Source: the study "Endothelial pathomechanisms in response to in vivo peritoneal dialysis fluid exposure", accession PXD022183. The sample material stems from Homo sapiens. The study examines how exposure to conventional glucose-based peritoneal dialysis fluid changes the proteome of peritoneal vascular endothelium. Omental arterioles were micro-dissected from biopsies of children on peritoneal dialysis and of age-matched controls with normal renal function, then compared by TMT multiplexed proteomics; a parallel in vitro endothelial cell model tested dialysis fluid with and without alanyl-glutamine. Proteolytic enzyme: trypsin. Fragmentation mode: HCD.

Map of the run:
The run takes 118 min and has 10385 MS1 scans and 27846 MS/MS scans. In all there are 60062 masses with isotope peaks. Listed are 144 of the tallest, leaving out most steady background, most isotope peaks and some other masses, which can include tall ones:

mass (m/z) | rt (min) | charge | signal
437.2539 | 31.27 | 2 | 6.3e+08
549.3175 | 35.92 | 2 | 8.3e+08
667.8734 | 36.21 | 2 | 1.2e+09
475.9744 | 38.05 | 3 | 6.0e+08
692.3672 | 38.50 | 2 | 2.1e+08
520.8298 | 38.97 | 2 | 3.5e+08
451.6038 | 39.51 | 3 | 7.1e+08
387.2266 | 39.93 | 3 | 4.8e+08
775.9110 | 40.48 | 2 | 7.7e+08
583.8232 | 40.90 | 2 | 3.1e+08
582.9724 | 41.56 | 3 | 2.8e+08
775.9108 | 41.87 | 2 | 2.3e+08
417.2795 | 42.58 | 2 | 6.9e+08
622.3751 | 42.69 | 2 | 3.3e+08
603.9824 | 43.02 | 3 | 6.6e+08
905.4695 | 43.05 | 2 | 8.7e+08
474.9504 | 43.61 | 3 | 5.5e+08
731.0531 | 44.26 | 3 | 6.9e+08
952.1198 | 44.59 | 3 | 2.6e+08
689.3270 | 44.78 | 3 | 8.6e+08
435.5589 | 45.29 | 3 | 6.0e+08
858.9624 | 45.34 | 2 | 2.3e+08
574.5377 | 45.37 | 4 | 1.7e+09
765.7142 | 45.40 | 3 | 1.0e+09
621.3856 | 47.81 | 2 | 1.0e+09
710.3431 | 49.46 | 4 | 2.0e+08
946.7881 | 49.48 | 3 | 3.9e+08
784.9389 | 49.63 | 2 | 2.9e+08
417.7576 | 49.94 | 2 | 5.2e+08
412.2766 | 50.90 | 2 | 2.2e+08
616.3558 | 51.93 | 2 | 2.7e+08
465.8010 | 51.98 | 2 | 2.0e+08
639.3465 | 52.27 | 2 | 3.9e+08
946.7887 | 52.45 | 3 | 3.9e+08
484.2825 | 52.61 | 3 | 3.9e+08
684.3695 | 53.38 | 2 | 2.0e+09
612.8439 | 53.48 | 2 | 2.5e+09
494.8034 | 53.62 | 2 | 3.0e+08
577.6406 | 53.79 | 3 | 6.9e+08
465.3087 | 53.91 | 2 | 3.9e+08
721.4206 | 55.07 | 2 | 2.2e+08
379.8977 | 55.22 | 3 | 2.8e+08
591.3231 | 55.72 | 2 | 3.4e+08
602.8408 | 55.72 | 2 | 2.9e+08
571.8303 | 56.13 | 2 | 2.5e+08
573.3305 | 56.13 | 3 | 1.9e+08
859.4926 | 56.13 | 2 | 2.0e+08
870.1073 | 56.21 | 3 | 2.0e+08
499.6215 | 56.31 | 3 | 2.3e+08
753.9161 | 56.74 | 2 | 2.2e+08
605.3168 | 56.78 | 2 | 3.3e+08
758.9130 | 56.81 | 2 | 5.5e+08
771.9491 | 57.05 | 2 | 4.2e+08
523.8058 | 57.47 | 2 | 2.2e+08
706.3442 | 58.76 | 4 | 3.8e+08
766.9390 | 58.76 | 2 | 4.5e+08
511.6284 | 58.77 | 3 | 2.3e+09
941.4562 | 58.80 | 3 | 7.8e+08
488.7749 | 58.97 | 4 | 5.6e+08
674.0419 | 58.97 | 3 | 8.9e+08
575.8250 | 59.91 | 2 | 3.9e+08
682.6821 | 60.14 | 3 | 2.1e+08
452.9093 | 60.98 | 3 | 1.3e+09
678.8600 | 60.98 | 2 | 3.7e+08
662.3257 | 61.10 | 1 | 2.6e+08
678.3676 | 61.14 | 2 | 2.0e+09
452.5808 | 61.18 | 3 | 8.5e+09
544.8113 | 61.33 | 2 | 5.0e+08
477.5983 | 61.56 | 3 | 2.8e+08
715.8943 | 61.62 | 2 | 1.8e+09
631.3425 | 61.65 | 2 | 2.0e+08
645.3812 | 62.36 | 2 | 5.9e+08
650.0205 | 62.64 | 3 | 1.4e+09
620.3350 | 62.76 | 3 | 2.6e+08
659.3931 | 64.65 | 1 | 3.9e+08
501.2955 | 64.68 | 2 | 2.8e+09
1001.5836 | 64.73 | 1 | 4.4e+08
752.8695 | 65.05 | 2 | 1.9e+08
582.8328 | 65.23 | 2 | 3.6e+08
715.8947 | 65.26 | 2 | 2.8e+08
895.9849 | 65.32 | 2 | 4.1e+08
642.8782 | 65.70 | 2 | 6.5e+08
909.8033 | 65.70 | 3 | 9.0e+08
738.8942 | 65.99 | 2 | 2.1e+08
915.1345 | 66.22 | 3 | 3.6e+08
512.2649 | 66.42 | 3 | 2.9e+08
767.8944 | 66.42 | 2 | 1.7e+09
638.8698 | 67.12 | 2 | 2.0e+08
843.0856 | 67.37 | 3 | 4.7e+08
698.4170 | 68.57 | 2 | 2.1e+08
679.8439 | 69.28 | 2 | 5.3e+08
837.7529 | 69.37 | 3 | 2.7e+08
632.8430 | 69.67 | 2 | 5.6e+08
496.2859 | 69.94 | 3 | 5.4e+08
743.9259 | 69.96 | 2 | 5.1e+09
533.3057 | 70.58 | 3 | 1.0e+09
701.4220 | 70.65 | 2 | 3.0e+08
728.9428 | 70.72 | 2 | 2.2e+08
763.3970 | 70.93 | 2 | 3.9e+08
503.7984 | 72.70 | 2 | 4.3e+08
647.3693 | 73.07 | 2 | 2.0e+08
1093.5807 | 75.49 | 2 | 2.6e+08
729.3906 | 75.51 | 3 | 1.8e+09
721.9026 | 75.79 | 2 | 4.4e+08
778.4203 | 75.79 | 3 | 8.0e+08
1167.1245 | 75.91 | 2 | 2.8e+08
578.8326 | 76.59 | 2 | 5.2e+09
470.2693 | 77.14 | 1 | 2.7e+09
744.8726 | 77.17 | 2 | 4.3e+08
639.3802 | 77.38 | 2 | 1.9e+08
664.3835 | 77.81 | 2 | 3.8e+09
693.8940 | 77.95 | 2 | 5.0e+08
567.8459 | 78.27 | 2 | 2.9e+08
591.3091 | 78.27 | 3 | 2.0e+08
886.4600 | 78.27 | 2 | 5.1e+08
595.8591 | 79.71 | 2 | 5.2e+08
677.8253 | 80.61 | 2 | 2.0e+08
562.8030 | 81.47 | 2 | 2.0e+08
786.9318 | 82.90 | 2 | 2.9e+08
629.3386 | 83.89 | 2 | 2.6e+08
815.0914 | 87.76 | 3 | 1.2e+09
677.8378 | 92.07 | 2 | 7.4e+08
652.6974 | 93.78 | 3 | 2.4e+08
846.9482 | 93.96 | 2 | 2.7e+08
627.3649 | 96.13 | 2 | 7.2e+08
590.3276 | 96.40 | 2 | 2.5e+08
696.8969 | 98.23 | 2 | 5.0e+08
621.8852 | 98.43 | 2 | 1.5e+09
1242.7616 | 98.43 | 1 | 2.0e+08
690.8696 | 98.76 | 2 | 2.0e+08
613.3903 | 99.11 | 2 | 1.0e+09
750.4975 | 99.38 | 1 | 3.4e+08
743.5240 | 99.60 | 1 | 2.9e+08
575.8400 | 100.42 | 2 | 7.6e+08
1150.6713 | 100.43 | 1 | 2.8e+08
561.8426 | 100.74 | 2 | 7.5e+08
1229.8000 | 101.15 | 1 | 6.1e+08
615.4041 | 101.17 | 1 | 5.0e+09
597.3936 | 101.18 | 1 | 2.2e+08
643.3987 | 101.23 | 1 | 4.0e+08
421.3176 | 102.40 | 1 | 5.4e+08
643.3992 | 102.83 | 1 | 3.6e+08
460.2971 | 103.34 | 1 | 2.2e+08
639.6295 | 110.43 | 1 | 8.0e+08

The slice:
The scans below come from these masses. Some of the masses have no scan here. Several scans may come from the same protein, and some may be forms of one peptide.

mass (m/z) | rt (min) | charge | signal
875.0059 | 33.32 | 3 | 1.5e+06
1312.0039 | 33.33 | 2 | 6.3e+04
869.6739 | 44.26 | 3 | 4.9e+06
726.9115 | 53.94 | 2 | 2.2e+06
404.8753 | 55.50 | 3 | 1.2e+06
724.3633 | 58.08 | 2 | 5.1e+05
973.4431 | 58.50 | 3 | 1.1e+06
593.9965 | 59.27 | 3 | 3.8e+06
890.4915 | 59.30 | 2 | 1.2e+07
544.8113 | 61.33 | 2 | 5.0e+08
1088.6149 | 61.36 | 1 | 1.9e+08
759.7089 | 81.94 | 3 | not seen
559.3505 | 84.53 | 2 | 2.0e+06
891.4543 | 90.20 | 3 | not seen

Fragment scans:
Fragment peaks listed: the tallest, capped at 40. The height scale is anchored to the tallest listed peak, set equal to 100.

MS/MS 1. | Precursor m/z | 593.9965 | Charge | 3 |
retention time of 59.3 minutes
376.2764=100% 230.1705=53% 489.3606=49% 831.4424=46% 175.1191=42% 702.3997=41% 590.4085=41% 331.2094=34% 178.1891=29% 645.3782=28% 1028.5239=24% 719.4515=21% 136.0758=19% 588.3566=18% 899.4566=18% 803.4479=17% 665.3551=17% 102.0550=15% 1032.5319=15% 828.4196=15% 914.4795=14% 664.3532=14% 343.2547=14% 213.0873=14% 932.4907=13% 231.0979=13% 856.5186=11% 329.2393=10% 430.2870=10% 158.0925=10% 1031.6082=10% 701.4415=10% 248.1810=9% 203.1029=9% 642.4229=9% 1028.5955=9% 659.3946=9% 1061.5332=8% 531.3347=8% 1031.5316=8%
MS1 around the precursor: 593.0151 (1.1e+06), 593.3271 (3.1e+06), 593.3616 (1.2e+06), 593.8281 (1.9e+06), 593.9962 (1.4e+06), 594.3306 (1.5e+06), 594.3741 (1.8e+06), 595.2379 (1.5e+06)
Interpretation: [TMT6plex]-ISTGGGETEETLK[TMT6plex]
ID confidence: 99%
Runners-up: nothing close
Peak assignments: imm E (102.0550); int(ET-CO) (203.1029); int(ET-H2O) (213.0873); tag ion (230.1705); int(ET) (231.0979); b1 (343.2547); y1 (376.2764); b2 (430.2870); y2 (489.3606); b3 (531.3347); b4 (588.3566); y3 (590.4085); b5 (645.3782); y4-H2O (701.4415); b6 (702.3997); y4 (719.4515); a7 (803.4479); b7 (831.4424); b8-H2O (914.4795); b8 (932.4907); b9 (1061.5332)

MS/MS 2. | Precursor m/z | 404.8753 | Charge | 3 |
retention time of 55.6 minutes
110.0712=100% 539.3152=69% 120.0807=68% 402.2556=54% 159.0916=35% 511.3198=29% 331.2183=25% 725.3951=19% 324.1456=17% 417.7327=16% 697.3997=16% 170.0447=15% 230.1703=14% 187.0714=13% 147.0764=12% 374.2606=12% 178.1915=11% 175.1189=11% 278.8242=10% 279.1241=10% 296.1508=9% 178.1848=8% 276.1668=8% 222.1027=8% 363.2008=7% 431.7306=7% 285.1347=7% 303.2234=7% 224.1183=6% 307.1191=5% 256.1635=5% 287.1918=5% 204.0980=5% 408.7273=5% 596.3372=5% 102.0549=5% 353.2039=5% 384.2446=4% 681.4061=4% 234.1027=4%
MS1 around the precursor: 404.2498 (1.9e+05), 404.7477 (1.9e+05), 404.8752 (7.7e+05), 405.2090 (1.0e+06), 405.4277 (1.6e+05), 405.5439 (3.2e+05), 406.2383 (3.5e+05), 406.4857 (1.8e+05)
Interpretation: [TMT6plex]-TAHWHFGQ
ID confidence: 99%
Runners-up: nothing close
Peak assignments: imm H (110.0712); imm F (120.0807); y1 (147.0764); imm W (159.0916); y2-NH3 (187.0714); y2 (204.0980); tag ion (230.1703); int(HF) (285.1347); int(HW-CO) (296.1508); a1 (303.2234); int(HW) (324.1456); b1 (331.2183); b4++ (363.2008); a2 (374.2606); b2-H2O (384.2446); b2 (402.2556); b5++ (431.7306); a3 (511.3198); b3 (539.3152); a4 (697.3997); b4 (725.3951)

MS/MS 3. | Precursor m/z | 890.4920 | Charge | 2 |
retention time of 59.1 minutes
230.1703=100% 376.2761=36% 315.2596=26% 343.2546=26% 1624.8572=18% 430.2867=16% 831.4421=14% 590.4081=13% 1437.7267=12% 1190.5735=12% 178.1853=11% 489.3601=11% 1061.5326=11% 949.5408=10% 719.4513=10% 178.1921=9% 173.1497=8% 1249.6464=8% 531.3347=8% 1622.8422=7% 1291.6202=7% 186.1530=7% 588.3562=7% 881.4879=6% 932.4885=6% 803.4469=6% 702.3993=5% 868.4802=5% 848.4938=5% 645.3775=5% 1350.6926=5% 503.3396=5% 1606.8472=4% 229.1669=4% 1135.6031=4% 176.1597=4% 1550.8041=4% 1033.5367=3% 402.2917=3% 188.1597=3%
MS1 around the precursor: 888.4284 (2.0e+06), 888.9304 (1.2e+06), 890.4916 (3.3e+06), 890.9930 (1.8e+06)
The same neutral mass as scan 1, at another charge and at about the same time. The peaks in common include scan 1's b6, b7, b8, b9, y1, y2, y3 and y4.
Interpretation: [TMT6plex]-ISTGGGETEETLK[TMT6plex]
ID confidence: 99%
Runners-up: nothing close
Peak assignments: tag ion (230.1703); a1 (315.2596); b1 (343.2546); y1 (376.2761); a2 (402.2917); b2 (430.2867); y2 (489.3601); a3 (503.3396); b3 (531.3347); b4 (588.3562); y3 (590.4081); b5 (645.3775); b6 (702.3993); y4 (719.4513); a7 (803.4469); b7 (831.4421); y5 (848.4938); prec-H2O++ (881.4879); b8 (932.4885); y6 (949.5408); a9 (1033.5367); b9 (1061.5326); y8 (1135.6031); b10 (1190.5735); y10 (1249.6464); b11 (1291.6202); y11 (1350.6926); y12 (1437.7267)

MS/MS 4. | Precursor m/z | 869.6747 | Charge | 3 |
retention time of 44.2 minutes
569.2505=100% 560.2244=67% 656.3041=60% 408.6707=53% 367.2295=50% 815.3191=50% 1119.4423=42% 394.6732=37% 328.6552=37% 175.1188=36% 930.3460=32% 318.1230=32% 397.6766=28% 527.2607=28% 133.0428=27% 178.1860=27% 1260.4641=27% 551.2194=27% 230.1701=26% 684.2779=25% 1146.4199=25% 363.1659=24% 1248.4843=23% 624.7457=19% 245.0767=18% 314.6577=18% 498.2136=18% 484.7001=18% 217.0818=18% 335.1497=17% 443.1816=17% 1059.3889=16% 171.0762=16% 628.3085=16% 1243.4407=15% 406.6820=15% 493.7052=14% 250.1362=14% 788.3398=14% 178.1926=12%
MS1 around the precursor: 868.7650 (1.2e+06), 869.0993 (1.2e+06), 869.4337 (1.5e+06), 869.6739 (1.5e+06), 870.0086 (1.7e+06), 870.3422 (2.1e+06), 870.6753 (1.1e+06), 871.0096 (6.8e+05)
Interpretation: [TMT6plex]-HC[Carbamidomethyl]EC[Carbamidomethyl]STDEVNSEDMDAYC[Carbamidomethyl]R
ID confidence: 99%
Runners-up: nothing close
Peak assignments: imm C(cam) (133.0428); y1 (175.1188); int(TD) (217.0818); tag ion (230.1701); int(DE) (245.0767); y2-NH3 (318.1230); b3++ (328.6552); y2 (335.1497); b1 (367.2295); b4++ (408.6707); b5-H2O++ (443.1816); b6-H2O++ (493.7052); y3 (498.2136); b2 (527.2607); b7-H2O++ (551.2194); b7++ (560.2244); y4 (569.2505); b8++ (624.7457); a3 (628.3085); b3 (656.3041); y5 (684.2779); y6 (815.3191); y7 (930.3460); y8 (1059.3889); b7 (1119.4423); y9 (1146.4199); y10-NH3 (1243.4407); b8 (1248.4843); y10 (1260.4641)

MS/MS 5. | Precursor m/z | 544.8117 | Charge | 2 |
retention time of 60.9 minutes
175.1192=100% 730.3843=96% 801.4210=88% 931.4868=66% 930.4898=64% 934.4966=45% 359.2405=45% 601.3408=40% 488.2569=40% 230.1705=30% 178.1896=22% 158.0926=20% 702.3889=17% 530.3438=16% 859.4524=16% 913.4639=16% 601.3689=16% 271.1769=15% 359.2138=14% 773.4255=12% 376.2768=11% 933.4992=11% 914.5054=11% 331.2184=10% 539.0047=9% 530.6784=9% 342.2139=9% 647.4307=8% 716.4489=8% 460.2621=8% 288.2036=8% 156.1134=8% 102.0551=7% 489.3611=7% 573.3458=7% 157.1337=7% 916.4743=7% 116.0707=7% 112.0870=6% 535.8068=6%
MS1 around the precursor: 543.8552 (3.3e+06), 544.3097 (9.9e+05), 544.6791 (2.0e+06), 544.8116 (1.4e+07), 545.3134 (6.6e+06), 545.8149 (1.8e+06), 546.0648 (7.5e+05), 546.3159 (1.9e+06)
Interpretation: [TMT6plex]-EELEALR
ID confidence: 98%
Runners-up: nothing close
Peak assignments: imm E (102.0551); imm R-NH3 (112.0870); y1-NH3 (158.0926); y1 (175.1192); tag ion (230.1705); y2-NH3 (271.1769); y2 (288.2036); a1 (331.2184); y3-NH3 (342.2139); b1 (359.2138); y3 (359.2405); a2 (460.2621); b2 (488.2569); prec-H2O++ (535.8068); a3 (573.3458); b3 (601.3408); y5 (601.3689); a4 (702.3889); b4 (730.3843); a5 (773.4255); b5 (801.4210); b6 (914.5054)

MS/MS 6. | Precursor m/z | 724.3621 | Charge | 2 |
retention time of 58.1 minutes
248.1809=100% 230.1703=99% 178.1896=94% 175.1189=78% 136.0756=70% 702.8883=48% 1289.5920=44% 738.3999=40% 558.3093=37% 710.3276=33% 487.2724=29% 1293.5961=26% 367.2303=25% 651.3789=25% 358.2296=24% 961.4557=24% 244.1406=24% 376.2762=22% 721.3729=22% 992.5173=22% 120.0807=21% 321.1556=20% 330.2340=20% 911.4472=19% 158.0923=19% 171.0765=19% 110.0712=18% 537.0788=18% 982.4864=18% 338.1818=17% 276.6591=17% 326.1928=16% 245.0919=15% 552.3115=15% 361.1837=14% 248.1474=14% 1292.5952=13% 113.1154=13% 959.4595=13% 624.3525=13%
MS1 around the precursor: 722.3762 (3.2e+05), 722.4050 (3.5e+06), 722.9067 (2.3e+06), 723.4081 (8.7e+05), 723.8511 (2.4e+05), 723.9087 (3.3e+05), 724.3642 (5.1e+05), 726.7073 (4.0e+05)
Interpretation: [TMT6plex]-QEAYW[Trp->Kynurenin]AQYR
ID confidence: 90%
Runners-up: nothing close
Peak assignments: imm Y (136.0756); y1-NH3 (158.0923); y1 (175.1189); tag ion (230.1703); y2-NH3 (321.1556); a1 (330.2340); y2 (338.1818); b1 (358.2296); b2 (487.2724); b3 (558.3093); y5-NH3 (710.3276); b4 (721.3729); b5 (911.4472); y7 (961.4557); b6 (982.4864)

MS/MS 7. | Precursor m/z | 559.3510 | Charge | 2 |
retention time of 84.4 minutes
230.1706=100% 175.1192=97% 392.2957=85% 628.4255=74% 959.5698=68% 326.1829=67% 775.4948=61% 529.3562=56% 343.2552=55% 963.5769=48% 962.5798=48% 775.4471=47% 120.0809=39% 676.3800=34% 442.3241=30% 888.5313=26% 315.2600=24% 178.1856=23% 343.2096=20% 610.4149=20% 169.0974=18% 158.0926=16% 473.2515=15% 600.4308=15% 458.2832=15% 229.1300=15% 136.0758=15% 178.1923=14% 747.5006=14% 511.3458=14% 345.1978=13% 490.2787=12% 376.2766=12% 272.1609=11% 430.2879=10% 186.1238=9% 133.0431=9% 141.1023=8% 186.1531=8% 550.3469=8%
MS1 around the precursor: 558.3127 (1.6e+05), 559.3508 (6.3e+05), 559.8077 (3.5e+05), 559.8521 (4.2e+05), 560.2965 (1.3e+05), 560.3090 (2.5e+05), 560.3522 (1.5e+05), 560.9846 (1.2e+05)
Interpretation: [TMT6plex]-LVSVFPAR
ID confidence: 99%
Runners-up: nothing close
Peak assignments: imm F (120.0809); int(PA-CO) (141.1023); y1-NH3 (158.0926); int(PA) (169.0974); y1 (175.1192); y2-NH3 (229.1300); tag ion (230.1706); a1 (315.2600); y3-NH3 (326.1829); y3 (343.2096); b1 (343.2552); b2 (442.3241); y4-NH3 (473.2515); y4 (490.2787); b3-H2O (511.3458); b3 (529.3562); prec-H2O++ (550.3469); a4 (600.4308); b4-H2O (610.4149); b4 (628.4255); y6 (676.3800); a5 (747.5006); y7 (775.4471); b5 (775.4948)

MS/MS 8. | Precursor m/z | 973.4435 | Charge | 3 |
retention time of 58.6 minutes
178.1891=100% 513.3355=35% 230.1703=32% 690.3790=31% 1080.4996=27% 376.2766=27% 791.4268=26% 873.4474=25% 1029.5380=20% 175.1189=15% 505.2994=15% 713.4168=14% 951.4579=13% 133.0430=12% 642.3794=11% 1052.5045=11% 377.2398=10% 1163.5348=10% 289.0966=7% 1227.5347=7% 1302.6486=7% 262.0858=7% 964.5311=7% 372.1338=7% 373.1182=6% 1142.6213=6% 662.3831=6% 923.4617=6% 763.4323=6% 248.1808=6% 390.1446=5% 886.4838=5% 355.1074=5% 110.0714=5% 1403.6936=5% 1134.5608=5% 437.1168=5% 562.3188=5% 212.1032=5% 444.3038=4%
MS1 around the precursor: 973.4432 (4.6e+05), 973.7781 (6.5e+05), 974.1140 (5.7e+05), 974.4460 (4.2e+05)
Interpretation: [TMT6plex]-FQGQTC[Carbamidomethyl]EM[Oxidation]C[Carbamidomethyl]QTC[Carbamidomethyl]LGVC[Carbamidomethyl]AEHK[TMT6plex]
ID confidence: 99%
Runners-up: nothing close
Peak assignments: imm H (110.0714); imm C(cam) (133.0430); tag ion (230.1703); int(TC[Carbamidomethyl]) (262.0858); int(C[Carbamidomethyl]Q) (289.0966); int(QTC[Carbamidomethyl]-H2O) (372.1338); y1 (376.2766); b1 (377.2398); int(QTC[Carbamidomethyl]) (390.1446); int(C[Carbamidomethyl]EM[Oxidation]) (437.1168); b2 (505.2994); y2 (513.3355); b3 (562.3188); y3 (642.3794); a4 (662.3831); b4 (690.3790); y4 (713.4168); a5 (763.4323); b5 (791.4268); y5 (873.4474); a6 (923.4617); b6 (951.4579); y7 (1029.5380); a7 (1052.5045); b7 (1080.4996); y8 (1142.6213); b8-CH4SO (1163.5348); b8 (1227.5347); y9 (1302.6486); y10 (1403.6936)

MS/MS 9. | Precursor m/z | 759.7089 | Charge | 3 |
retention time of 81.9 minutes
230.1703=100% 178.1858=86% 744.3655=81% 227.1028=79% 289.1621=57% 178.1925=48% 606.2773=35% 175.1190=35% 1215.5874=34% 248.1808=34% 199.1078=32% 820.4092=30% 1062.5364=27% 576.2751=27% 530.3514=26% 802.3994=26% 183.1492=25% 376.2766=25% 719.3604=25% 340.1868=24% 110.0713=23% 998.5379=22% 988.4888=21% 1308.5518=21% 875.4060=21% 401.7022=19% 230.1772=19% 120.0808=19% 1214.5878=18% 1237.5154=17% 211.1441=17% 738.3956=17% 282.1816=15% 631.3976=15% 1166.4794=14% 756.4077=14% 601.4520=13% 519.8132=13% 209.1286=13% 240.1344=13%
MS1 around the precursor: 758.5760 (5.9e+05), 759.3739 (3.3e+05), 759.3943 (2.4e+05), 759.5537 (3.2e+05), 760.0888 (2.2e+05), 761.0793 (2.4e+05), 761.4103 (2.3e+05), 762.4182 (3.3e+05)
Interpretation: [TMT6plex]-DM[Oxidation]NLTLEPEIMPAATDNR selected as M+1
ID confidence: 99%
Runners-up: nothing close
Peak assignments: y1 (175.1190); tag ion (230.1703); int(PAA) (240.1344); y2 (289.1621); int(LEP) (340.1868); y5 (576.2751); b3 (606.2773); b4 (719.3604); y7 (744.3655); b5-CH4SO (756.4077); b5-H2O (802.3994); b5 (820.4092); y8 (875.4060); y9 (988.4888); b7-CH4SO (998.5379); b7 (1062.5364); y11 (1214.5878); y11 iso1 (1215.5874)

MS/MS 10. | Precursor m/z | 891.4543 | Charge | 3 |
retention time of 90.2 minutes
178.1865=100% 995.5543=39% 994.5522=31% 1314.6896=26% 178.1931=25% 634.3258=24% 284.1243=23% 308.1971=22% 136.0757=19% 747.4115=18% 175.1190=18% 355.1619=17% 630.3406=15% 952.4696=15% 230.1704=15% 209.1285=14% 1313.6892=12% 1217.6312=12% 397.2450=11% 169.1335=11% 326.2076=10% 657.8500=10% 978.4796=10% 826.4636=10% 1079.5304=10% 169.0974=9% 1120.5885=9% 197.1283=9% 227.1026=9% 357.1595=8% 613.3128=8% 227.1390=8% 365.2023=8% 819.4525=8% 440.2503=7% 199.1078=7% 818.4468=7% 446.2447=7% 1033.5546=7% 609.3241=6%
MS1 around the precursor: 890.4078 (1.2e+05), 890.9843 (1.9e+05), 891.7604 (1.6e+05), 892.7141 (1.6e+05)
Interpretation: [TMT6plex]-TDTSIAC[Carbamidomethyl]TMPEGALPAPVPVC[Carbamidomethyl]VR selected as M+1
ID confidence: 99%
Runners-up: nothing close
Peak assignments: y1 (175.1190); tag ion (230.1704); int(PEG) (284.1243); int(PEGA) (355.1619); int(PVC[Carbamidomethyl]) (357.1595); b2 (446.2447); y5-NH3 (613.3128); y5 (630.3406); b4 (634.3258); b5 (747.4115); b6 (818.4468); b6 iso1 (819.4525); y7 (826.4636); b7 (978.4796); y9 (994.5522); y9 iso1 (995.5543); b8 (1079.5304)

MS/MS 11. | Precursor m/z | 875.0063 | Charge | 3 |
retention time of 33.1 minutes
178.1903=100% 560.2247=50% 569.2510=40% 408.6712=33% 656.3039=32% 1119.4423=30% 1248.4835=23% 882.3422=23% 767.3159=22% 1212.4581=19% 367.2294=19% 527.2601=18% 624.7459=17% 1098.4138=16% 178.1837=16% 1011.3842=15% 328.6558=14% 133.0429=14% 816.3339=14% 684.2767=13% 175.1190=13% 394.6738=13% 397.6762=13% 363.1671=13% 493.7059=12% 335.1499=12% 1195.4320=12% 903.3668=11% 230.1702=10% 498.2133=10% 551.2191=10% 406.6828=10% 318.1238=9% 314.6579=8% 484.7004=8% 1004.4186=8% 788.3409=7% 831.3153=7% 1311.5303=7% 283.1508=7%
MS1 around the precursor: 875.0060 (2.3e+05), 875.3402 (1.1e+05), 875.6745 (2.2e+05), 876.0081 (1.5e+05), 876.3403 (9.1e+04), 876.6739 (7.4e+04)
Compared with scan 4, the neutral mass is about 15.99 Da heavier. The peaks in common include scan 4's b7++, b8, b8++, y1, y2, y3, y4 and y5. Shifted by that mass: scan 4's y6 to 831.3153.
Interpretation: [TMT6plex]-HC[Carbamidomethyl]EC[Carbamidomethyl]STDEVNSEDM[Oxidation]DAYC[Carbamidomethyl]R
ID confidence: 99%
Runners-up: nothing close
Peak assignments: imm C(cam) (133.0429); y1 (175.1190); tag ion (230.1702); y2-NH3 (318.1238); b3++ (328.6558); y2 (335.1499); b1 (367.2294); b4++ (408.6712); b6-H2O++ (493.7059); y3 (498.2133); b2 (527.2601); b7-H2O++ (551.2191); b7++ (560.2247); y4 (569.2510); b8++ (624.7459); b3 (656.3039); y5 (684.2767); y6-CH4SO (767.3159); a4 (788.3409); b4 (816.3339); y6 (831.3153); y7-CH4SO (882.3422); b5 (903.3668); b6 (1004.4186); y8-CH4SO (1011.3842); y9-CH4SO (1098.4138); b7 (1119.4423); y10-CH4SO (1212.4581); b8 (1248.4835); y11-CH4SO (1311.5303)

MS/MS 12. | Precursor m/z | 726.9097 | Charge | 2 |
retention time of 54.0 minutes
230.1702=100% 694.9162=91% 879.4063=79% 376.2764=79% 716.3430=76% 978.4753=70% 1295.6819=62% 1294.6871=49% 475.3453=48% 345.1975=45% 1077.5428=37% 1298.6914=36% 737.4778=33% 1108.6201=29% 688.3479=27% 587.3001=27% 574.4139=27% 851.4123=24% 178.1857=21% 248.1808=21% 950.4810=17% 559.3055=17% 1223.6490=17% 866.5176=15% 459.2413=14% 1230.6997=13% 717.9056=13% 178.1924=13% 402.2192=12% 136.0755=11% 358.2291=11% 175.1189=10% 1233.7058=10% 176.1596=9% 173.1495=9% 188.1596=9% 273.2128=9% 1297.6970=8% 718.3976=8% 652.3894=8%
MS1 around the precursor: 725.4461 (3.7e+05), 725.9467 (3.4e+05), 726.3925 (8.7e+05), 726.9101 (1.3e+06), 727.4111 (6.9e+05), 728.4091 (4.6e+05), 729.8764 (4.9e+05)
Interpretation: [TMT6plex]-DGGQEYVVK[TMT6plex]
ID confidence: 99%
Runners-up: nothing close
Peak assignments: imm Y (136.0755); tag ion (230.1702); b1 (345.1975); y1 (376.2764); b2 (402.2192); b3 (459.2413); y2 (475.3453); a4 (559.3055); y3 (574.4139); b4 (587.3001); a5 (688.3479); b5 (716.3430); prec-H2O++ (717.9056); prec-NH3++ (718.3976); y4 (737.4778); a6 (851.4123); y5 (866.5176); b6 (879.4063); a7 (950.4810); b7 (978.4753); b8 (1077.5428); y8 (1108.6201)

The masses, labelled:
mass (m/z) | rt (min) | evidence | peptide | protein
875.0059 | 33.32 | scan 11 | [TMT6plex]-HC[Carbamidomethyl]EC[Carbamidomethyl]STDEVNSEDM[Oxidation]DAYC[Carbamidomethyl]R | ITGB1
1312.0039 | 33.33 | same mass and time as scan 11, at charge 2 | [TMT6plex]-HC[Carbamidomethyl]EC[Carbamidomethyl]STDEVNSEDM[Oxidation]DAYC[Carbamidomethyl]R | ITGB1
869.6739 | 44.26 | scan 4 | [TMT6plex]-HC[Carbamidomethyl]EC[Carbamidomethyl]STDEVNSEDMDAYC[Carbamidomethyl]R | ITGB1
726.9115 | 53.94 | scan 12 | [TMT6plex]-DGGQEYVVK[TMT6plex] | PPL
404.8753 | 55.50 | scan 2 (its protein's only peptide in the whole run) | [TMT6plex]-TAHWHFGQ | NQO2 (rests on one peptide)
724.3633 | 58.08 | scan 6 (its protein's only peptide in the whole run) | [TMT6plex]-QEAYW[Trp->Kynurenin]AQYR | CALHM2 (rests on one peptide)
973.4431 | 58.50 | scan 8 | [TMT6plex]-FQGQTC[Carbamidomethyl]EM[Oxidation]C[Carbamidomethyl]QTC[Carbamidomethyl]LGVC[Carbamidomethyl]AEHK[TMT6plex] | ITGB1
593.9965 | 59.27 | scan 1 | [TMT6plex]-ISTGGGETEETLK[TMT6plex] | POSTN
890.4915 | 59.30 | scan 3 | [TMT6plex]-ISTGGGETEETLK[TMT6plex] | POSTN
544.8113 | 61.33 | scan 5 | [TMT6plex]-EELEALR | PPL (or a close relative)
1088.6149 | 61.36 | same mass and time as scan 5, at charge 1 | [TMT6plex]-EELEALR | PPL (or a close relative)
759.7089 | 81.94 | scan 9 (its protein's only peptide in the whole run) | [TMT6plex]-DM[Oxidation]NLTLEPEIMPAATDNR selected as M+1 | ACY1 (rests on one peptide)
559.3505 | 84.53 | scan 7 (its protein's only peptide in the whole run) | [TMT6plex]-LVSVFPAR | PLXND1 (rests on one peptide)
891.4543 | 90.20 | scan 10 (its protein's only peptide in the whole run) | [TMT6plex]-TDTSIAC[Carbamidomethyl]TMPEGALPAPVPVC[Carbamidomethyl]VR selected as M+1 | PLXND1 (rests on one peptide)

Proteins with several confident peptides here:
- Scans 4, 8 and 11: 2 peptides of Integrin beta-1 (ITGB1, P05556). These scans cover residues 499-517 and 625-644 of its 798 residues.
- Scans 5 and 12: 2 peptides of Periplakin (PPL, O60437). These scans cover residues 987-995 and 1015-1021 of its 1756 residues. 1 of the peptides could also come from a close relative.
- Scans 7 and 10: 2 peptides of Plexin-D1 (PLXND1, Q9Y4D7). These scans cover residues 358-365 and 1028-1050 of its 1925 residues.